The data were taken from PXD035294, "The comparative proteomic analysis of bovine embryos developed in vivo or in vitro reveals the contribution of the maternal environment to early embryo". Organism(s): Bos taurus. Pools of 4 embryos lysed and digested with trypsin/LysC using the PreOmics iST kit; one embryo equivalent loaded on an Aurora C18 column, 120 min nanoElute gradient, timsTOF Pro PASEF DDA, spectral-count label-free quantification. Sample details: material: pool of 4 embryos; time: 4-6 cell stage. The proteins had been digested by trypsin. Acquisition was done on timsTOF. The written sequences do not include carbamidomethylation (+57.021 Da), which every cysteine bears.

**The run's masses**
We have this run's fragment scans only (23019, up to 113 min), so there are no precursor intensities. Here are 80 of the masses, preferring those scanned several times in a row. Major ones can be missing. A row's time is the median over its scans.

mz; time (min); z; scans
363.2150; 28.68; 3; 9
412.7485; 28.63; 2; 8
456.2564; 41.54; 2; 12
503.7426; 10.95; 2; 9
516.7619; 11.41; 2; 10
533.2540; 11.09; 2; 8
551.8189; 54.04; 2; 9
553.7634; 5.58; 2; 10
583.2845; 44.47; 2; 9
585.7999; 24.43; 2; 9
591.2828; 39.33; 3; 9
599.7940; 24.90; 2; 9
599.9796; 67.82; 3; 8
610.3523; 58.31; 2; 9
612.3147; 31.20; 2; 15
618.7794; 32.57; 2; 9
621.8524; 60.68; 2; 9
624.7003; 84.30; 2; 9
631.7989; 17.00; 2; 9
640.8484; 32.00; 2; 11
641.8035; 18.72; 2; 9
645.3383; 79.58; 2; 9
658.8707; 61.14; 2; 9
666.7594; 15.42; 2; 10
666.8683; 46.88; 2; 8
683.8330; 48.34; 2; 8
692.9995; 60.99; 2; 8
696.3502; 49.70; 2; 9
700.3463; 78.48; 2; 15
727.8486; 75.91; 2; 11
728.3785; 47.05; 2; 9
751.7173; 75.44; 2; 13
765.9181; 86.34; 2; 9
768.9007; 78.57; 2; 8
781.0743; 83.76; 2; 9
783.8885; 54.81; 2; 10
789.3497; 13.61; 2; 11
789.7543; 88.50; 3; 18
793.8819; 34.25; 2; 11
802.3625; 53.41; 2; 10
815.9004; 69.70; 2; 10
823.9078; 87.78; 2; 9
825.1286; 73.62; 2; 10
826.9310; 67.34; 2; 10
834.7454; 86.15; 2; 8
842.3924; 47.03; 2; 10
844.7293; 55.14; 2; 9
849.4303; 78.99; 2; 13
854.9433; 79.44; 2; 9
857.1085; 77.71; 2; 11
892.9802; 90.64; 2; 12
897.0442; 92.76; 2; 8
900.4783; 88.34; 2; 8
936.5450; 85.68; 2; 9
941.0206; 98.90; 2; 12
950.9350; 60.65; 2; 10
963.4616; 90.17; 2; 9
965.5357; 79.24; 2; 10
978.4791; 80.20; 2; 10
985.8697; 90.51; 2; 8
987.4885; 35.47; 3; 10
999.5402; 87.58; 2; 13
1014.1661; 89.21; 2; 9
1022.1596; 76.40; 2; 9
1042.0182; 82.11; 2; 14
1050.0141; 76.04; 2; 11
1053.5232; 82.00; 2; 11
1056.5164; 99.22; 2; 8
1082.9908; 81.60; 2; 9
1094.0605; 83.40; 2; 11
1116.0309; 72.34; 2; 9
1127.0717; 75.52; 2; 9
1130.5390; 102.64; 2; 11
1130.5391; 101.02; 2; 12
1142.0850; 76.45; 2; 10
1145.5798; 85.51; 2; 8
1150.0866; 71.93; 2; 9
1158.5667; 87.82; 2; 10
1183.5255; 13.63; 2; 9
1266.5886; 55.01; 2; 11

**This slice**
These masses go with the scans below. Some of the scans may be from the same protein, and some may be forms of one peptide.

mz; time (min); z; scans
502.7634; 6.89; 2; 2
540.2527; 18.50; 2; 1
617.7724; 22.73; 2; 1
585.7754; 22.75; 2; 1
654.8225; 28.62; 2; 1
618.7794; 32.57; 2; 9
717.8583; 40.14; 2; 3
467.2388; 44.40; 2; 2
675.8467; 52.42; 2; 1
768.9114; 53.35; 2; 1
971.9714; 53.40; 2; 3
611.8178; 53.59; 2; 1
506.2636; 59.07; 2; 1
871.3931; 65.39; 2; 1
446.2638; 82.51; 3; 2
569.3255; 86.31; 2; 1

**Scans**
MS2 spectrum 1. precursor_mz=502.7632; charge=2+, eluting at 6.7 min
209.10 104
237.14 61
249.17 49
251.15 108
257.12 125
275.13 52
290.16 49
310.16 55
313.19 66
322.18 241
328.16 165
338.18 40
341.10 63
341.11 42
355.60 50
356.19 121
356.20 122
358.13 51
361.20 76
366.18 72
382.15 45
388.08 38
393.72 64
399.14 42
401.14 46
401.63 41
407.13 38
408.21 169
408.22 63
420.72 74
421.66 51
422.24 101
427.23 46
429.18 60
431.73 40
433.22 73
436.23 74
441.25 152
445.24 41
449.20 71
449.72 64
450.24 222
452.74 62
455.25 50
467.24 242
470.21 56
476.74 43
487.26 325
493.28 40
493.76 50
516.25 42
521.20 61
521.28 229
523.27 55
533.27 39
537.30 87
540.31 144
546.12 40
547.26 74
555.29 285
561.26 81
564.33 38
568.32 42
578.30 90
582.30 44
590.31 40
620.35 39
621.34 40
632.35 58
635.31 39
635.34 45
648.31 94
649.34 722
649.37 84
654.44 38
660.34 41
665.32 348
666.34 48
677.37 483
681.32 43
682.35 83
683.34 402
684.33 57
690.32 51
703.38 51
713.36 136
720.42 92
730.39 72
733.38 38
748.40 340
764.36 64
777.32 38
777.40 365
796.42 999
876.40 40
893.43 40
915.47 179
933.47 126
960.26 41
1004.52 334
Interpretation: AHLQAQVHT, probability 99%
Protein: Zona pellucida sperm-binding protein 3 (ZP3, P48830)
Peaks accounted for:
| m/z | ion |
|---|---|
| 257.12 | y2 |
| 356.19 | y3 |
| 555.29 | y5 |
| 683.34 | y6 |
| 796.42 | y7 |
| 933.47 | y8 |
| 467.24 | y8++ |
| 209.10 | b2 |
| 322.18 | b3 |
| 450.24 | b4 |
| 521.28 | b5 |
| 649.34 | b6 |
| 748.40 | b7 |
| 338.18 | y3-H2O |
| 665.32 | y6-H2O |
| 915.47 | y8-H2O |
| 433.22 | b4-NH3 |
| 730.39 | b7-H2O |
| 422.24 | a4 |
| 493.28 | a5 |
| 621.34 | a6 |
| 493.76 | precursor-H2O++ |
| 1004.52 | precursor |
| 251.15 | internal-HL |
| 313.19 | internal-LQA |
| 328.16 | internal-QAQ |
| 427.23 | internal-QAQV |

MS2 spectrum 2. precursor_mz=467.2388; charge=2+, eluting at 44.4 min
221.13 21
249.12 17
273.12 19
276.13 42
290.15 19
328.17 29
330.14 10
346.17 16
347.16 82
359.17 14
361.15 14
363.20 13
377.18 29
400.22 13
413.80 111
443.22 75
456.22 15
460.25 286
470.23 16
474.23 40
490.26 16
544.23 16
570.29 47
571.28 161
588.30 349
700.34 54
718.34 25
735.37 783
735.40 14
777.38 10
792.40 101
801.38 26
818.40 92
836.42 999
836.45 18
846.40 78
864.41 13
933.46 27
Interpretation: PTFQLGDR, probability 99%
Protein: Zona pellucida sperm-binding protein 3 (ZP3, P48830)
Peaks accounted for:
| m/z | ion |
|---|---|
| 290.15 | y2 |
| 347.16 | y3 |
| 460.25 | y4 |
| 588.30 | y5 |
| 735.37 | y6 |
| 836.42 | y7 |
| 346.17 | b3 |
| 474.23 | b4 |
| 330.14 | y3-NH3 |
| 443.22 | y4-NH3 |
| 571.28 | y5-NH3 |
| 718.34 | y6-NH3 |
| 818.40 | y7-H2O |
| 328.17 | b3-H2O |
| 456.22 | b4-H2O |
| 276.13 | internal-FQ |
| 377.18 | internal-TFQ |
| 490.26 | internal-TFQL |

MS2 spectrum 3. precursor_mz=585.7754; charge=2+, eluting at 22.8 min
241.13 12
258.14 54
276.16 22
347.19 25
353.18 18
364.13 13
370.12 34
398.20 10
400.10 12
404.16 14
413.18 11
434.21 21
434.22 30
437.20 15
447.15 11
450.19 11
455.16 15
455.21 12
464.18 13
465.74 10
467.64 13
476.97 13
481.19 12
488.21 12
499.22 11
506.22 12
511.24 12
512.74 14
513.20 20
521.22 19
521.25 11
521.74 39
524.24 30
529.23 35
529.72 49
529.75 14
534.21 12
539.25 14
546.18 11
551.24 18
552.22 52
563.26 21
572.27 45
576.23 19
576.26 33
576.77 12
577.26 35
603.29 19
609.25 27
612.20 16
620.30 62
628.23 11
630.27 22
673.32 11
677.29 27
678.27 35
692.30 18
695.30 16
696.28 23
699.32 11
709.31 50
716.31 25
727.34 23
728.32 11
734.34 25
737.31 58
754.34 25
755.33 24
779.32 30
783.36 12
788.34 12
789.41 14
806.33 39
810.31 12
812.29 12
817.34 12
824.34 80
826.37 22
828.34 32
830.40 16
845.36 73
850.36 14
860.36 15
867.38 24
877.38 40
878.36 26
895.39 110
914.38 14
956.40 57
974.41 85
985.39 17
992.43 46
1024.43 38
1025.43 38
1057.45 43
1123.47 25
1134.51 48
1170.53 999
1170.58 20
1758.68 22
Interpretation: LQTCSFSAEK, probability 60%
Protein: Cathepsin F (CTSF, Q0VCU3), if the peptide is right
Peaks accounted for:
| m/z | ion |
|---|---|
| 276.16 | y2 |
| 347.19 | y3 |
| 434.22 | y4 |
| 828.34 | y7 |
| 1057.45 | y9 |
| 529.23 | y9++ |
| 824.34 | b7 |
| 895.39 | b8 |
| 1024.43 | b9 |
| 258.14 | y2-H2O |
| 806.33 | b7-H2O |
| 877.38 | b8-H2O |
| 878.36 | b8-NH3 |
| 576.77 | precursor-H2O++ |
| 577.26 | precursor-NH3++ |

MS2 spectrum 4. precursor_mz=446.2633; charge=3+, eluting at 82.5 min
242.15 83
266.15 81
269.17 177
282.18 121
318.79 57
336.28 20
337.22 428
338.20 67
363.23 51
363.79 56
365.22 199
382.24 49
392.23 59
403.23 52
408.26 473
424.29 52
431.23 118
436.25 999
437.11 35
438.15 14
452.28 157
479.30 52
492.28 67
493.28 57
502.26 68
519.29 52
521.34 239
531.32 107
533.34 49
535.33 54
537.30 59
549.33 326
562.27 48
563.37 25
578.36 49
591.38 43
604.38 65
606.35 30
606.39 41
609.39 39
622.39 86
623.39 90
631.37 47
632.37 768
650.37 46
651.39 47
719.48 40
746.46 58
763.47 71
Interpretation: RRHVGVISVEGK, probability 30%
Protein: Kelch-like protein 8 (KLHL8, A0AAA9S186), if the peptide is right
Peaks accounted for:
| m/z | ion |
|---|---|
| 519.29 | y5 |
| 632.37 | y6 |
| 549.33 | b4 |
| 606.35 | b5 |
| 531.32 | b4-H2O |
| 521.34 | a4 |
| 578.36 | a5 |

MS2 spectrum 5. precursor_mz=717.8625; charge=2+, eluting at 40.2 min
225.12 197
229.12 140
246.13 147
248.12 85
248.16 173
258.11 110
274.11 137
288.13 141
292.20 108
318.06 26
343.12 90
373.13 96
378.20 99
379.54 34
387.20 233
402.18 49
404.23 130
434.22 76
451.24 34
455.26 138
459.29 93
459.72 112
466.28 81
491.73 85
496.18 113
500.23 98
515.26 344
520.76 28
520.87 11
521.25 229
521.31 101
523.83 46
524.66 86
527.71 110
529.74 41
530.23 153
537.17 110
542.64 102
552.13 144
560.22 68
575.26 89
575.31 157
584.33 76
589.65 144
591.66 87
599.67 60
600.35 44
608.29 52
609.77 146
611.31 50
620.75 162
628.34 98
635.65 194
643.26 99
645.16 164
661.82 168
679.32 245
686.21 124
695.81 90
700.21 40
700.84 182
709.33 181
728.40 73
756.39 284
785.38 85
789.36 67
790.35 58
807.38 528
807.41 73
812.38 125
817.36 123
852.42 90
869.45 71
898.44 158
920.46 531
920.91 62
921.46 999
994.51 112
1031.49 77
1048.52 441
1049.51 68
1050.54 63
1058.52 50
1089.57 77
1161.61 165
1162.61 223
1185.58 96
Interpretation: CLLQIQASSGETK, probability 99%
Protein: Mitochondrial carnitine/acylcarnitine carrier protein (SLC25A20, Q3SZA4)
Peaks accounted for:
| m/z | ion |
|---|---|
| 248.16 | y2 |
| 434.22 | y4 |
| 521.25 | y5 |
| 679.32 | y7 |
| 807.38 | y8 |
| 920.46 | y9 |
| 1048.52 | y10 |
| 1161.61 | y11 |
| 387.20 | b3 |
| 515.26 | b4 |
| 628.34 | b5 |
| 756.39 | b6 |
| 1058.52 | b10 |
| 789.36 | y8-H2O |
| 790.35 | y8-NH3 |
| 1031.49 | y10-NH3 |
| 600.35 | a5 |
| 1162.61 | y11 iso1 |

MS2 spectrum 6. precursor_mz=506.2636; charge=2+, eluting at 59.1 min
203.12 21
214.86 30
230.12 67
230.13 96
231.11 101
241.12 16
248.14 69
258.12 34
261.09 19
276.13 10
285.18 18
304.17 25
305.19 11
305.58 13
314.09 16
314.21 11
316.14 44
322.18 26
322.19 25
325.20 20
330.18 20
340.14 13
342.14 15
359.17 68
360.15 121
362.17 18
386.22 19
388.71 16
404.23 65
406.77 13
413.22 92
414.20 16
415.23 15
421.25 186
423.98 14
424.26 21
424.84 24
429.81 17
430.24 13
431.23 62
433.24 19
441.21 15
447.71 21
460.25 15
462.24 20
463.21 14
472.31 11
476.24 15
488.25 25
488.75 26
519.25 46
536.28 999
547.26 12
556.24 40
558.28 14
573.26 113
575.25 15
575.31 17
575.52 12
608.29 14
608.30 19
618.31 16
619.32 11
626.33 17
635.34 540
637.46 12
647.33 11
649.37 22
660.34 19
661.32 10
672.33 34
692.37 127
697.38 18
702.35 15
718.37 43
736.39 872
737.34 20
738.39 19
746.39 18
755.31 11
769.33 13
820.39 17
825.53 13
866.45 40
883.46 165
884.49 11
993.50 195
Interpretation: QFTVDVFR, probability 99%
Protein: Zona pellucida sperm-binding protein 3 (ZP3, P48830)
Peaks accounted for:
| m/z | ion |
|---|---|
| 322.18 | y2 |
| 421.25 | y3 |
| 536.28 | y4 |
| 635.34 | y5 |
| 736.39 | y6 |
| 883.46 | y7 |
| 276.13 | b2 |
| 476.24 | b4 |
| 304.17 | y2-H2O |
| 404.23 | y3-NH3 |
| 519.25 | y4-NH3 |
| 718.37 | y6-H2O |
| 258.12 | b2-H2O |
| 359.17 | b3-H2O |
| 360.15 | b3-NH3 |
| 573.26 | b5-H2O |
| 672.33 | b6-H2O |
| 248.14 | a2 |
| 362.17 | internal-DVF |

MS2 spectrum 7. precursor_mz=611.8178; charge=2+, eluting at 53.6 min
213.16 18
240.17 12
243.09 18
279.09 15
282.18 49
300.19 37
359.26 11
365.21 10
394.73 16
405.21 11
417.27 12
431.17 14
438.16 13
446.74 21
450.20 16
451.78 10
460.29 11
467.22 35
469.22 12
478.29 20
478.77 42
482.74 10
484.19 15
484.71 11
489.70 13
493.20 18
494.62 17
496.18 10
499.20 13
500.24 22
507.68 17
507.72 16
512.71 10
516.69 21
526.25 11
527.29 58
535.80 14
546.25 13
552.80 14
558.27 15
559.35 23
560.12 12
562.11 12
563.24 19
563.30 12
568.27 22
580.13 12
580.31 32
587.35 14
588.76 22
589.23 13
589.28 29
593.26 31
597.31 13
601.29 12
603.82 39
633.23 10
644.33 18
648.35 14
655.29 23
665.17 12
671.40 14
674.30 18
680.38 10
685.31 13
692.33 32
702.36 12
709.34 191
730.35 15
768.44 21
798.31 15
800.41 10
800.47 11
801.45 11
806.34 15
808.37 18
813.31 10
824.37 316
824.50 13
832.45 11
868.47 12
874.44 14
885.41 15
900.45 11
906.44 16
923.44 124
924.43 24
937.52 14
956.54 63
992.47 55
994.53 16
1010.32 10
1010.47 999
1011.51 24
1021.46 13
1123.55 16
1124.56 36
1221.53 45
Interpretation: VISVDELEYR, probability 99%
Protein: Eukaryotic translation initiation factor 4E nuclear import factor 1 (EIF4ENIF1, E1BG99)
Peaks accounted for:
| m/z | ion |
|---|---|
| 467.22 | y3 |
| 580.31 | y4 |
| 709.34 | y5 |
| 824.37 | y6 |
| 923.44 | y7 |
| 1010.47 | y8 |
| 1123.55 | y9 |
| 213.16 | b2 |
| 300.19 | b3 |
| 992.47 | y8-H2O |
| 282.18 | b3-H2O |
| 431.17 | internal-SVDE |

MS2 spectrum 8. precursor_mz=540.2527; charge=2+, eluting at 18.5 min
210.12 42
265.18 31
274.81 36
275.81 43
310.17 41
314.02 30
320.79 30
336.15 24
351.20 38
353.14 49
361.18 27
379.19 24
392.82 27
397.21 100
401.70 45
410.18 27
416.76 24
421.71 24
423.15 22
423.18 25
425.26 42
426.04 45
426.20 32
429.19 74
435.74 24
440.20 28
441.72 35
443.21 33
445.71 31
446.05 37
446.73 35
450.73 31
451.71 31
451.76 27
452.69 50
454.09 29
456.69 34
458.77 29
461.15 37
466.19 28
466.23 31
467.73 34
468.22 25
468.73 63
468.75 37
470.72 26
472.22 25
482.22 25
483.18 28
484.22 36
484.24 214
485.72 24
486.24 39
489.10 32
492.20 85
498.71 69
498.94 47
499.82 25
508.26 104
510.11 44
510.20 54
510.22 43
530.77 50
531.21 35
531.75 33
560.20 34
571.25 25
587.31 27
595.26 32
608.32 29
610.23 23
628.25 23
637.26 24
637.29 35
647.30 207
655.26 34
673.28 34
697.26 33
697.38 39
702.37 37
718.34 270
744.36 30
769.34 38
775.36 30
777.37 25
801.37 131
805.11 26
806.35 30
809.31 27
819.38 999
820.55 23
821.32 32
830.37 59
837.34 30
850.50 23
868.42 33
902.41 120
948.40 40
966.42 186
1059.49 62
Interpretation: LM(ox)TAYSSYK, probability 99%
Protein: Protein sel-1 homolog 1 (SEL1L, F1MGJ5)
Peaks accounted for:
| m/z | ion |
|---|---|
| 397.21 | y3 |
| 484.24 | y4 |
| 647.30 | y5 |
| 718.34 | y6 |
| 819.38 | y7 |
| 966.42 | y8 |
| 379.19 | y3-H2O |
| 466.23 | y4-H2O |
| 801.37 | y7-H2O |
| 948.40 | y8-H2O |
| 508.26 | precursor-CH4SO++ |
| 531.75 | precursor-NH3++ |
| 336.15 | internal-TAY |

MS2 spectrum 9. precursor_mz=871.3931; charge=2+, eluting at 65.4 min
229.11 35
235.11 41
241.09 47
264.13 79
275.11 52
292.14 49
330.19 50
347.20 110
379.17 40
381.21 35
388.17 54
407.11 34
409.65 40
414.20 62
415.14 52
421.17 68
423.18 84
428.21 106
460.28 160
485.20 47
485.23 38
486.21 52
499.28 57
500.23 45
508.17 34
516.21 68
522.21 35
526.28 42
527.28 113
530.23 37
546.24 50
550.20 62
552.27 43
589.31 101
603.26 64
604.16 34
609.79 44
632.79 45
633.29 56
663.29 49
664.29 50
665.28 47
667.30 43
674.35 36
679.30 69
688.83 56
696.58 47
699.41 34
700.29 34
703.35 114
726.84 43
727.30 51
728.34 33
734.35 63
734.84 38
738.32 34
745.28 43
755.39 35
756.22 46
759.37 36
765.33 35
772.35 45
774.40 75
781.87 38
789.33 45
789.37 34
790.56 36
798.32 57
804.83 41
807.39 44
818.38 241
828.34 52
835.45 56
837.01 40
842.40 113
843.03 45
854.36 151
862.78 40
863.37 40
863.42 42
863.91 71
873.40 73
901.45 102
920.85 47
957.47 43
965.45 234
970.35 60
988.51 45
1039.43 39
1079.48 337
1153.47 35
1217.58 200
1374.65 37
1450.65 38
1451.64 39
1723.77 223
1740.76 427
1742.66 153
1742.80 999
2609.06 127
Interpretation: YQEELNFDNPLGM(ox)R, probability 99%
Protein: Ubiquitin carboxyl-terminal hydrolase 15 (USP15, Q2HJE4)
Peaks accounted for:
| m/z | ion |
|---|---|
| 379.17 | y3 |
| 589.31 | y5 |
| 703.35 | y6 |
| 818.38 | y7 |
| 965.45 | y8 |
| 1079.48 | y9 |
| 1450.65 | y12 |
| 421.17 | b3 |
| 550.20 | b4 |
| 663.29 | b5 |
| 1039.43 | b8 |
| 1153.47 | b9 |
| 901.45 | y8-CH4SO |
| 275.11 | b2-NH3 |
| 264.13 | a2 |
| 522.21 | a4 |
| 1451.64 | y12 iso1 |

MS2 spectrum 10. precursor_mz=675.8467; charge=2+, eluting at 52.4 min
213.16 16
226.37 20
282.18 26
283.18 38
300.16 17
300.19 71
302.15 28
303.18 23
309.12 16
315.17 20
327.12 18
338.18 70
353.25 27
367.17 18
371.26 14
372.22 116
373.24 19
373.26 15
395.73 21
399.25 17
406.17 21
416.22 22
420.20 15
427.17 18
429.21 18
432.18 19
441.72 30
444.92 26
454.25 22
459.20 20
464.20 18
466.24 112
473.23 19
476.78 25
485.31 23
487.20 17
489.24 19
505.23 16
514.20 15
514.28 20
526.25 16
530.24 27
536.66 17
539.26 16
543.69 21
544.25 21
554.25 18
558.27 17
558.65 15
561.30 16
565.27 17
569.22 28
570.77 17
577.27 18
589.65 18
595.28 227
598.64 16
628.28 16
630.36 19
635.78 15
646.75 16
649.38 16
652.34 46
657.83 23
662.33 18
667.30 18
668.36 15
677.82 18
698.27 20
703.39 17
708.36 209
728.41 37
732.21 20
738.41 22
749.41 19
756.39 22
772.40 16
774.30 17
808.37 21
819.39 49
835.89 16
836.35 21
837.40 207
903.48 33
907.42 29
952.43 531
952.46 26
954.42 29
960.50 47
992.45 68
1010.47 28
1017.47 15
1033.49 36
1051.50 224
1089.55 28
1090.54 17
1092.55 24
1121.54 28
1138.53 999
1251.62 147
Compared with scan 7, this peptide measures about 128.06 Da heavier. The peaks in common include that scan's b2 and b3. Moved by the same mass: scan 7's y3 to 595.28 (y4 here), y4 to 708.36 (y5 here), y5 to 837.40 (y6 here), y6 to 952.43 (y7 here), y7 to 1051.50 (y8 here).
Interpretation: VISVDELEYRQ, probability 99%
Protein: Eukaryotic translation initiation factor 4E nuclear import factor 1 (EIF4ENIF1, E1BG99)
Peaks accounted for:
| m/z | ion |
|---|---|
| 303.18 | y2 |
| 466.24 | y3 |
| 595.28 | y4 |
| 708.36 | y5 |
| 837.40 | y6 |
| 952.43 | y7 |
| 1051.50 | y8 |
| 526.25 | y8++ |
| 1138.53 | y9 |
| 1251.62 | y10 |
| 213.16 | b2 |
| 300.19 | b3 |
| 514.28 | b5 |
| 577.27 | y4-H2O |
| 819.39 | y6-H2O |
| 1033.49 | y8-H2O |
| 282.18 | b3-H2O |
| 738.41 | b7-H2O |
| 487.20 | internal-DELE |

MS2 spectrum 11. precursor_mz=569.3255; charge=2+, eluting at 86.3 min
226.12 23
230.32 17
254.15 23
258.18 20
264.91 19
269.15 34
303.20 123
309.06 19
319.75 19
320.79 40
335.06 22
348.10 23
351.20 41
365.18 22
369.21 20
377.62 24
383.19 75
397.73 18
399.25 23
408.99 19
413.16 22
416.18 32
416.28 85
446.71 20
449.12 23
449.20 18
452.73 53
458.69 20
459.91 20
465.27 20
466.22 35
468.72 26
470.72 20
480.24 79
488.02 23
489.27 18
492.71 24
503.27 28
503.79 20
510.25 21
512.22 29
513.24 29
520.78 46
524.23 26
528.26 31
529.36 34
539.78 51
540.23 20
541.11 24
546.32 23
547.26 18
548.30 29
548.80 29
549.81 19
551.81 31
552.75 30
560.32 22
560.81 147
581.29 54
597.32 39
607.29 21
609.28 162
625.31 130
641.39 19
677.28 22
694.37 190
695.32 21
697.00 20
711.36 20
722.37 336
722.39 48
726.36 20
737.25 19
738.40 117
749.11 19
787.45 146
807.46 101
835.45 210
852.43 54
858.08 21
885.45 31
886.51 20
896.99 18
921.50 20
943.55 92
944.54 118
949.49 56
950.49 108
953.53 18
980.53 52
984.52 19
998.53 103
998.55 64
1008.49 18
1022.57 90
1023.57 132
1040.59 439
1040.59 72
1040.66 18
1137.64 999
Interpretation: GVPEELLPGVK, probability 85%
Protein: Superkiller complex protein 8 (SKIC8, A0AAA9T068)
Peaks accounted for:
| m/z | ion |
|---|---|
| 303.20 | y3 |
| 254.15 | b3 |
| 383.19 | b4 |
| 512.22 | b5 |
| 625.31 | b6 |
| 738.40 | b7 |
| 835.45 | b8 |
| 365.18 | b4-H2O |
| 597.32 | a6 |
| 807.46 | a8 |
| 560.32 | precursor-H2O++ |
| 560.81 | precursor-NH3++ |
| 1137.64 | precursor |

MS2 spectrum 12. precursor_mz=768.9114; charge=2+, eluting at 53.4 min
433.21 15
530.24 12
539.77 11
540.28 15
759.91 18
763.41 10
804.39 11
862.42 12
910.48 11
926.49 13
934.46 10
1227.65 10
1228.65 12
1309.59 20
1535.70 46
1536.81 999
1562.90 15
Interpretation: ELIRDEGITSLYK, probability 90%
Protein: Mitochondrial carnitine/acylcarnitine carrier protein (SLC25A20, Q3SZA4)
Peaks accounted for:
| m/z | ion |
|---|---|
| 910.48 | y8 |
| 926.49 | b8 |
| 1227.65 | b11 |
| 759.91 | precursor-H2O++ |
| 1228.65 | b11 iso1 |

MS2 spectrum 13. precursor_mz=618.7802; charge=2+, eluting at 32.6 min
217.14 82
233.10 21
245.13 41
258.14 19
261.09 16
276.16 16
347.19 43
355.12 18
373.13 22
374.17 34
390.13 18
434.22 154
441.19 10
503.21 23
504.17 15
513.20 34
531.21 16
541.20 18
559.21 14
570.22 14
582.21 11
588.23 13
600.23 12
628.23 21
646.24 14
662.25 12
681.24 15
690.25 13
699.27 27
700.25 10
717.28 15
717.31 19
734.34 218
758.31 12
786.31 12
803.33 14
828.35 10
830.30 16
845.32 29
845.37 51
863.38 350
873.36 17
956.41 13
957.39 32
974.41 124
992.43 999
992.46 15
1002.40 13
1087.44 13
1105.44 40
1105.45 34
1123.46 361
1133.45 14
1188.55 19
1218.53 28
Interpretation: LMEENWSAEK, probability 99%
Protein: Zona pellucida sperm-binding protein 3 (ZP3, P48830)
Peaks accounted for:
| m/z | ion |
|---|---|
| 276.16 | y2 |
| 347.19 | y3 |
| 434.22 | y4 |
| 734.34 | y6 |
| 863.38 | y7 |
| 992.43 | y8 |
| 1123.46 | y9 |
| 245.13 | b2 |
| 374.17 | b3 |
| 503.21 | b4 |
| 803.33 | b6 |
| 258.14 | y2-H2O |
| 717.31 | y6-NH3 |
| 845.37 | y7-H2O |
| 974.41 | y8-H2O |
| 1105.45 | y9-H2O |
| 600.23 | b5-NH3 |
| 786.31 | b6-NH3 |
| 217.14 | a2 |
| 233.10 | internal-ME-CO |
| 261.09 | internal-ME |
| 355.12 | internal-EEN-H2O |
| 373.13 | internal-EEN |
| 390.13 | internal-MEE |
| 504.17 | internal-MEEN |
| 559.21 | internal-EENW |

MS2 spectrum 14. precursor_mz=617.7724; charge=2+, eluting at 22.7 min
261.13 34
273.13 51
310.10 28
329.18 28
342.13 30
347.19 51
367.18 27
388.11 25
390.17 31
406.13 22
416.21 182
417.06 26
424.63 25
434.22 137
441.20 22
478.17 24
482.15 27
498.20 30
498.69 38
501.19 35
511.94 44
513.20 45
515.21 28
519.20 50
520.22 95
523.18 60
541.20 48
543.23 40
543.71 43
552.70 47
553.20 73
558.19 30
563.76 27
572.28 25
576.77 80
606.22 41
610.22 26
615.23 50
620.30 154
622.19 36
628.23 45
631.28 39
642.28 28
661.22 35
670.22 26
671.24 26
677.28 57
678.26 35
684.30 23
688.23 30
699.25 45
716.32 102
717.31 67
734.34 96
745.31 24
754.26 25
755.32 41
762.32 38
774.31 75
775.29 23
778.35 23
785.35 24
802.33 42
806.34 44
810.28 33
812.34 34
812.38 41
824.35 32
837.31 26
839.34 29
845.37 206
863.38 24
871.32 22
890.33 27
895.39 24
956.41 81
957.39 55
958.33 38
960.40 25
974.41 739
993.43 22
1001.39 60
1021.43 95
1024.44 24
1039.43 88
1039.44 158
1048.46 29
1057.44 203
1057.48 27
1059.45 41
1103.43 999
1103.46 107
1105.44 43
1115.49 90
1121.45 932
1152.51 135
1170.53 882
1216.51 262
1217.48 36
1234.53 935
Relative to scan 13, this peptide measures about 2.02 Da lighter. Recurring here: scan 13's y3, y4 and y6. Moved by the same mass: that scan's y9 to 1121.45.
Interpretation: LM(ox)EE(-h2o)NWSAEK, probability 80%; or LM(ox)E(-h2o)ENWSAEK, probability 10%
The doubt is over which residue is modified.
Protein: Zona pellucida sperm-binding protein 3 (ZP3, P48830)
Fragments explained for the first candidate:
| m/z | ion |
|---|---|
| 347.19 | y3 |
| 434.22 | y4 |
| 620.30 | y5 |
| 734.34 | y6 |
| 845.37 | y7 |
| 974.41 | y8 |
| 1121.45 | y9 |
| 261.13 | b2 |
| 390.17 | b3 |
| 615.23 | b5 |
| 329.18 | y3-H2O |
| 416.21 | y4-H2O |
| 717.31 | y6-NH3 |
| 956.41 | y8-H2O |
| 957.39 | y8-NH3 |
| 1057.44 | y9-CH4SO |
| 1103.43 | y9-H2O |
| 824.35 | b7-CH4SO |
| 871.32 | b7-NH3 |
| 895.39 | b8-CH4SO |
| 1234.53 | precursor |
| 388.11 | internal-M(ox)EE(-h2o) |
| 541.20 | internal-EE(-h2o)NW |

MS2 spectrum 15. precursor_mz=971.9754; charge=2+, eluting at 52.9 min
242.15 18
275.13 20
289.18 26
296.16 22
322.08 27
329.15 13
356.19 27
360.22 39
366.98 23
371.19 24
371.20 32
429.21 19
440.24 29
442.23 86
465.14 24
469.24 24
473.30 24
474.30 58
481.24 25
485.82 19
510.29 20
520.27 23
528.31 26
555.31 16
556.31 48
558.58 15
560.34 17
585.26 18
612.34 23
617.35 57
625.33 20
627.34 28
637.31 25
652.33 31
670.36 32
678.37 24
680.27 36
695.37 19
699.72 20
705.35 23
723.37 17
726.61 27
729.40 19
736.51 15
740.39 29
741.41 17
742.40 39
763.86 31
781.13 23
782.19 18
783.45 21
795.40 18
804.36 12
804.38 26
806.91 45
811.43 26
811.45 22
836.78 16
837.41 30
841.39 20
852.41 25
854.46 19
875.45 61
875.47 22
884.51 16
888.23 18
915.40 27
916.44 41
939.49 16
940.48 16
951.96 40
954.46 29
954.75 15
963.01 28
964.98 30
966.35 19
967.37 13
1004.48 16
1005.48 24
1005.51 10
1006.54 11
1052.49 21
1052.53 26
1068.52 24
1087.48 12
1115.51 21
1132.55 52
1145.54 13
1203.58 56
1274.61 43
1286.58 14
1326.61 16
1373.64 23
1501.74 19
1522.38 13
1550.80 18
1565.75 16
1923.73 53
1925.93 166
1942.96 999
Interpretation: LQEALNAAQEEEGSLAAAK, probability 90%
Protein: Cingulin (CGN, F1MYN2)
Peaks accounted for:
| m/z | ion |
|---|---|
| 289.18 | y3 |
| 360.22 | y4 |
| 473.30 | y5 |
| 560.34 | y6 |
| 617.35 | y7 |
| 875.45 | y9 |
| 1004.48 | y10 |
| 1132.55 | y11 |
| 1203.58 | y12 |
| 1274.61 | y13 |
| 1501.74 | y15 |
| 371.19 | b3 |
| 442.23 | b4 |
| 555.31 | b5 |
| 740.39 | b7 |
| 811.43 | b8 |
| 939.49 | b9 |
| 1068.52 | b10 |
| 1326.61 | b12 |
| 1115.51 | y11-NH3 |
| 652.33 | b6-NH3 |
| 723.37 | b7-NH3 |
| 1565.75 | b15-H2O |
| 1942.96 | precursor |

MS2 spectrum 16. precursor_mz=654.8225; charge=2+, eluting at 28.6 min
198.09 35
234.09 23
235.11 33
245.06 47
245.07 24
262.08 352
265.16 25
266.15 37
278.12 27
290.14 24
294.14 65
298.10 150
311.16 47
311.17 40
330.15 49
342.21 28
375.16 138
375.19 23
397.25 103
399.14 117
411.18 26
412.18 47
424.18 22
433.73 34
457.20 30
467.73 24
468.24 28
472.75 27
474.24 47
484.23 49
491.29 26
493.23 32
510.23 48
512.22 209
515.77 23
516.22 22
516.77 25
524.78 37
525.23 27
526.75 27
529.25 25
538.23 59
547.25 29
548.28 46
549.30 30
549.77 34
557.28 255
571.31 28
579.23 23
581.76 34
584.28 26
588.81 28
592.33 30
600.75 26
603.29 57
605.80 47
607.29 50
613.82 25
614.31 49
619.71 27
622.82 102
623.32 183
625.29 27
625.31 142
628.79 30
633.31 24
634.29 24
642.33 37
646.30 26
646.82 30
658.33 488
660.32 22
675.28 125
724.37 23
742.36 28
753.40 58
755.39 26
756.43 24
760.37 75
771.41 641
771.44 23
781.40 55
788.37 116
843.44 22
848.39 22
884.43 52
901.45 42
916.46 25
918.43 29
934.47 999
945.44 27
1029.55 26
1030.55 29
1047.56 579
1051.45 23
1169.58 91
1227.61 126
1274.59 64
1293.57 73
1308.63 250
Interpretation: NM(ox)IYITCHLK, probability 99%
Protein: Zona pellucida sperm-binding protein 3 (ZP3, P48830)
Peaks accounted for:
| m/z | ion |
|---|---|
| 397.25 | y3 |
| 557.28 | y4 |
| 658.33 | y5 |
| 771.41 | y6 |
| 934.47 | y7 |
| 467.73 | y7++ |
| 1047.56 | y8 |
| 262.08 | b2 |
| 375.16 | b3 |
| 538.23 | b4 |
| 525.23 | b8++ |
| 581.76 | b9++ |
| 753.40 | y6-H2O |
| 916.46 | y7-H2O |
| 1029.55 | y8-H2O |
| 515.77 | y8-NH3++ |
| 198.09 | b2-CH4SO |
| 245.06 | b2-NH3 |
| 311.17 | b3-CH4SO |
| 633.31 | b5-H2O |
| 634.29 | b5-NH3 |
| 848.39 | b7-CH4SO |
| 516.22 | b8-H2O++ |
| 234.09 | a2 |
| 510.23 | a4 |
| 622.82 | precursor-CH4SO++ |
| 646.30 | precursor-NH3++ |
| 1308.63 | precursor |
| 298.10 | internal-CH |
| 399.14 | internal-TCH |
| 411.18 | internal-CHL |
| 424.18 | internal-M(ox)IY |
| 512.22 | internal-ITCH |
| 468.24 | y7++ iso1 |
| 1030.55 | y8-H2O iso1 |

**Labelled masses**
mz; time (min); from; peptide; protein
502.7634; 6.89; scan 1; AHLQAQVHT; ZP3
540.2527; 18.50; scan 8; LM(ox)TAYSSYK; SEL1L
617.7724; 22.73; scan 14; LM(ox)EE(-h2o)NWSAEK (site uncertain); ZP3
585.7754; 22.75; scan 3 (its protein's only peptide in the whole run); LQTCSFSAEK (uncertain); CTSF, if the peptide is right (rests on one peptide)
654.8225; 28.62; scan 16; NM(ox)IYITCHLK; ZP3
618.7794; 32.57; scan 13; LMEENWSAEK; ZP3
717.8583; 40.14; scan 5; CLLQIQASSGETK; SLC25A20
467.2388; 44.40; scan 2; PTFQLGDR; ZP3
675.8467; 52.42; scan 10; VISVDELEYRQ; EIF4ENIF1
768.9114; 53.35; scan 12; ELIRDEGITSLYK; SLC25A20
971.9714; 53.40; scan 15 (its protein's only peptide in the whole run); LQEALNAAQEEEGSLAAAK; CGN (rests on one peptide)
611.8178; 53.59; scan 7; VISVDELEYR; EIF4ENIF1
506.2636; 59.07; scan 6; QFTVDVFR; ZP3
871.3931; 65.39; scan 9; YQEELNFDNPLGM(ox)R; USP15
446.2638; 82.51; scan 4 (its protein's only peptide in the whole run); RRHVGVISVEGK (only a guess); KLHL8, if the peptide is right (rests on one peptide)
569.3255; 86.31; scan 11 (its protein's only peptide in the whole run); GVPEELLPGVK; SKIC8 (rests on one peptide)

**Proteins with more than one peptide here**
- Scans 1, 2, 6, 13, 14 and 16: 5 peptides of Zona pellucida sperm-binding protein 3 (ZP3, P48830). These scans cover residues 175-184, 187-203, 261-268 and 275-284 of its 421 residues.
- Scans 5 and 12: 2 peptides of Mitochondrial carnitine/acylcarnitine carrier protein (SLC25A20, Q3SZA4). These scans cover residues 136-148 and 255-267 of its 301 residues.
- Scans 7 and 10: 2 peptides of Eukaryotic translation initiation factor 4E nuclear import factor 1 (EIF4ENIF1, E1BG99). These scans cover residues 992-1002 of its 1002 residues.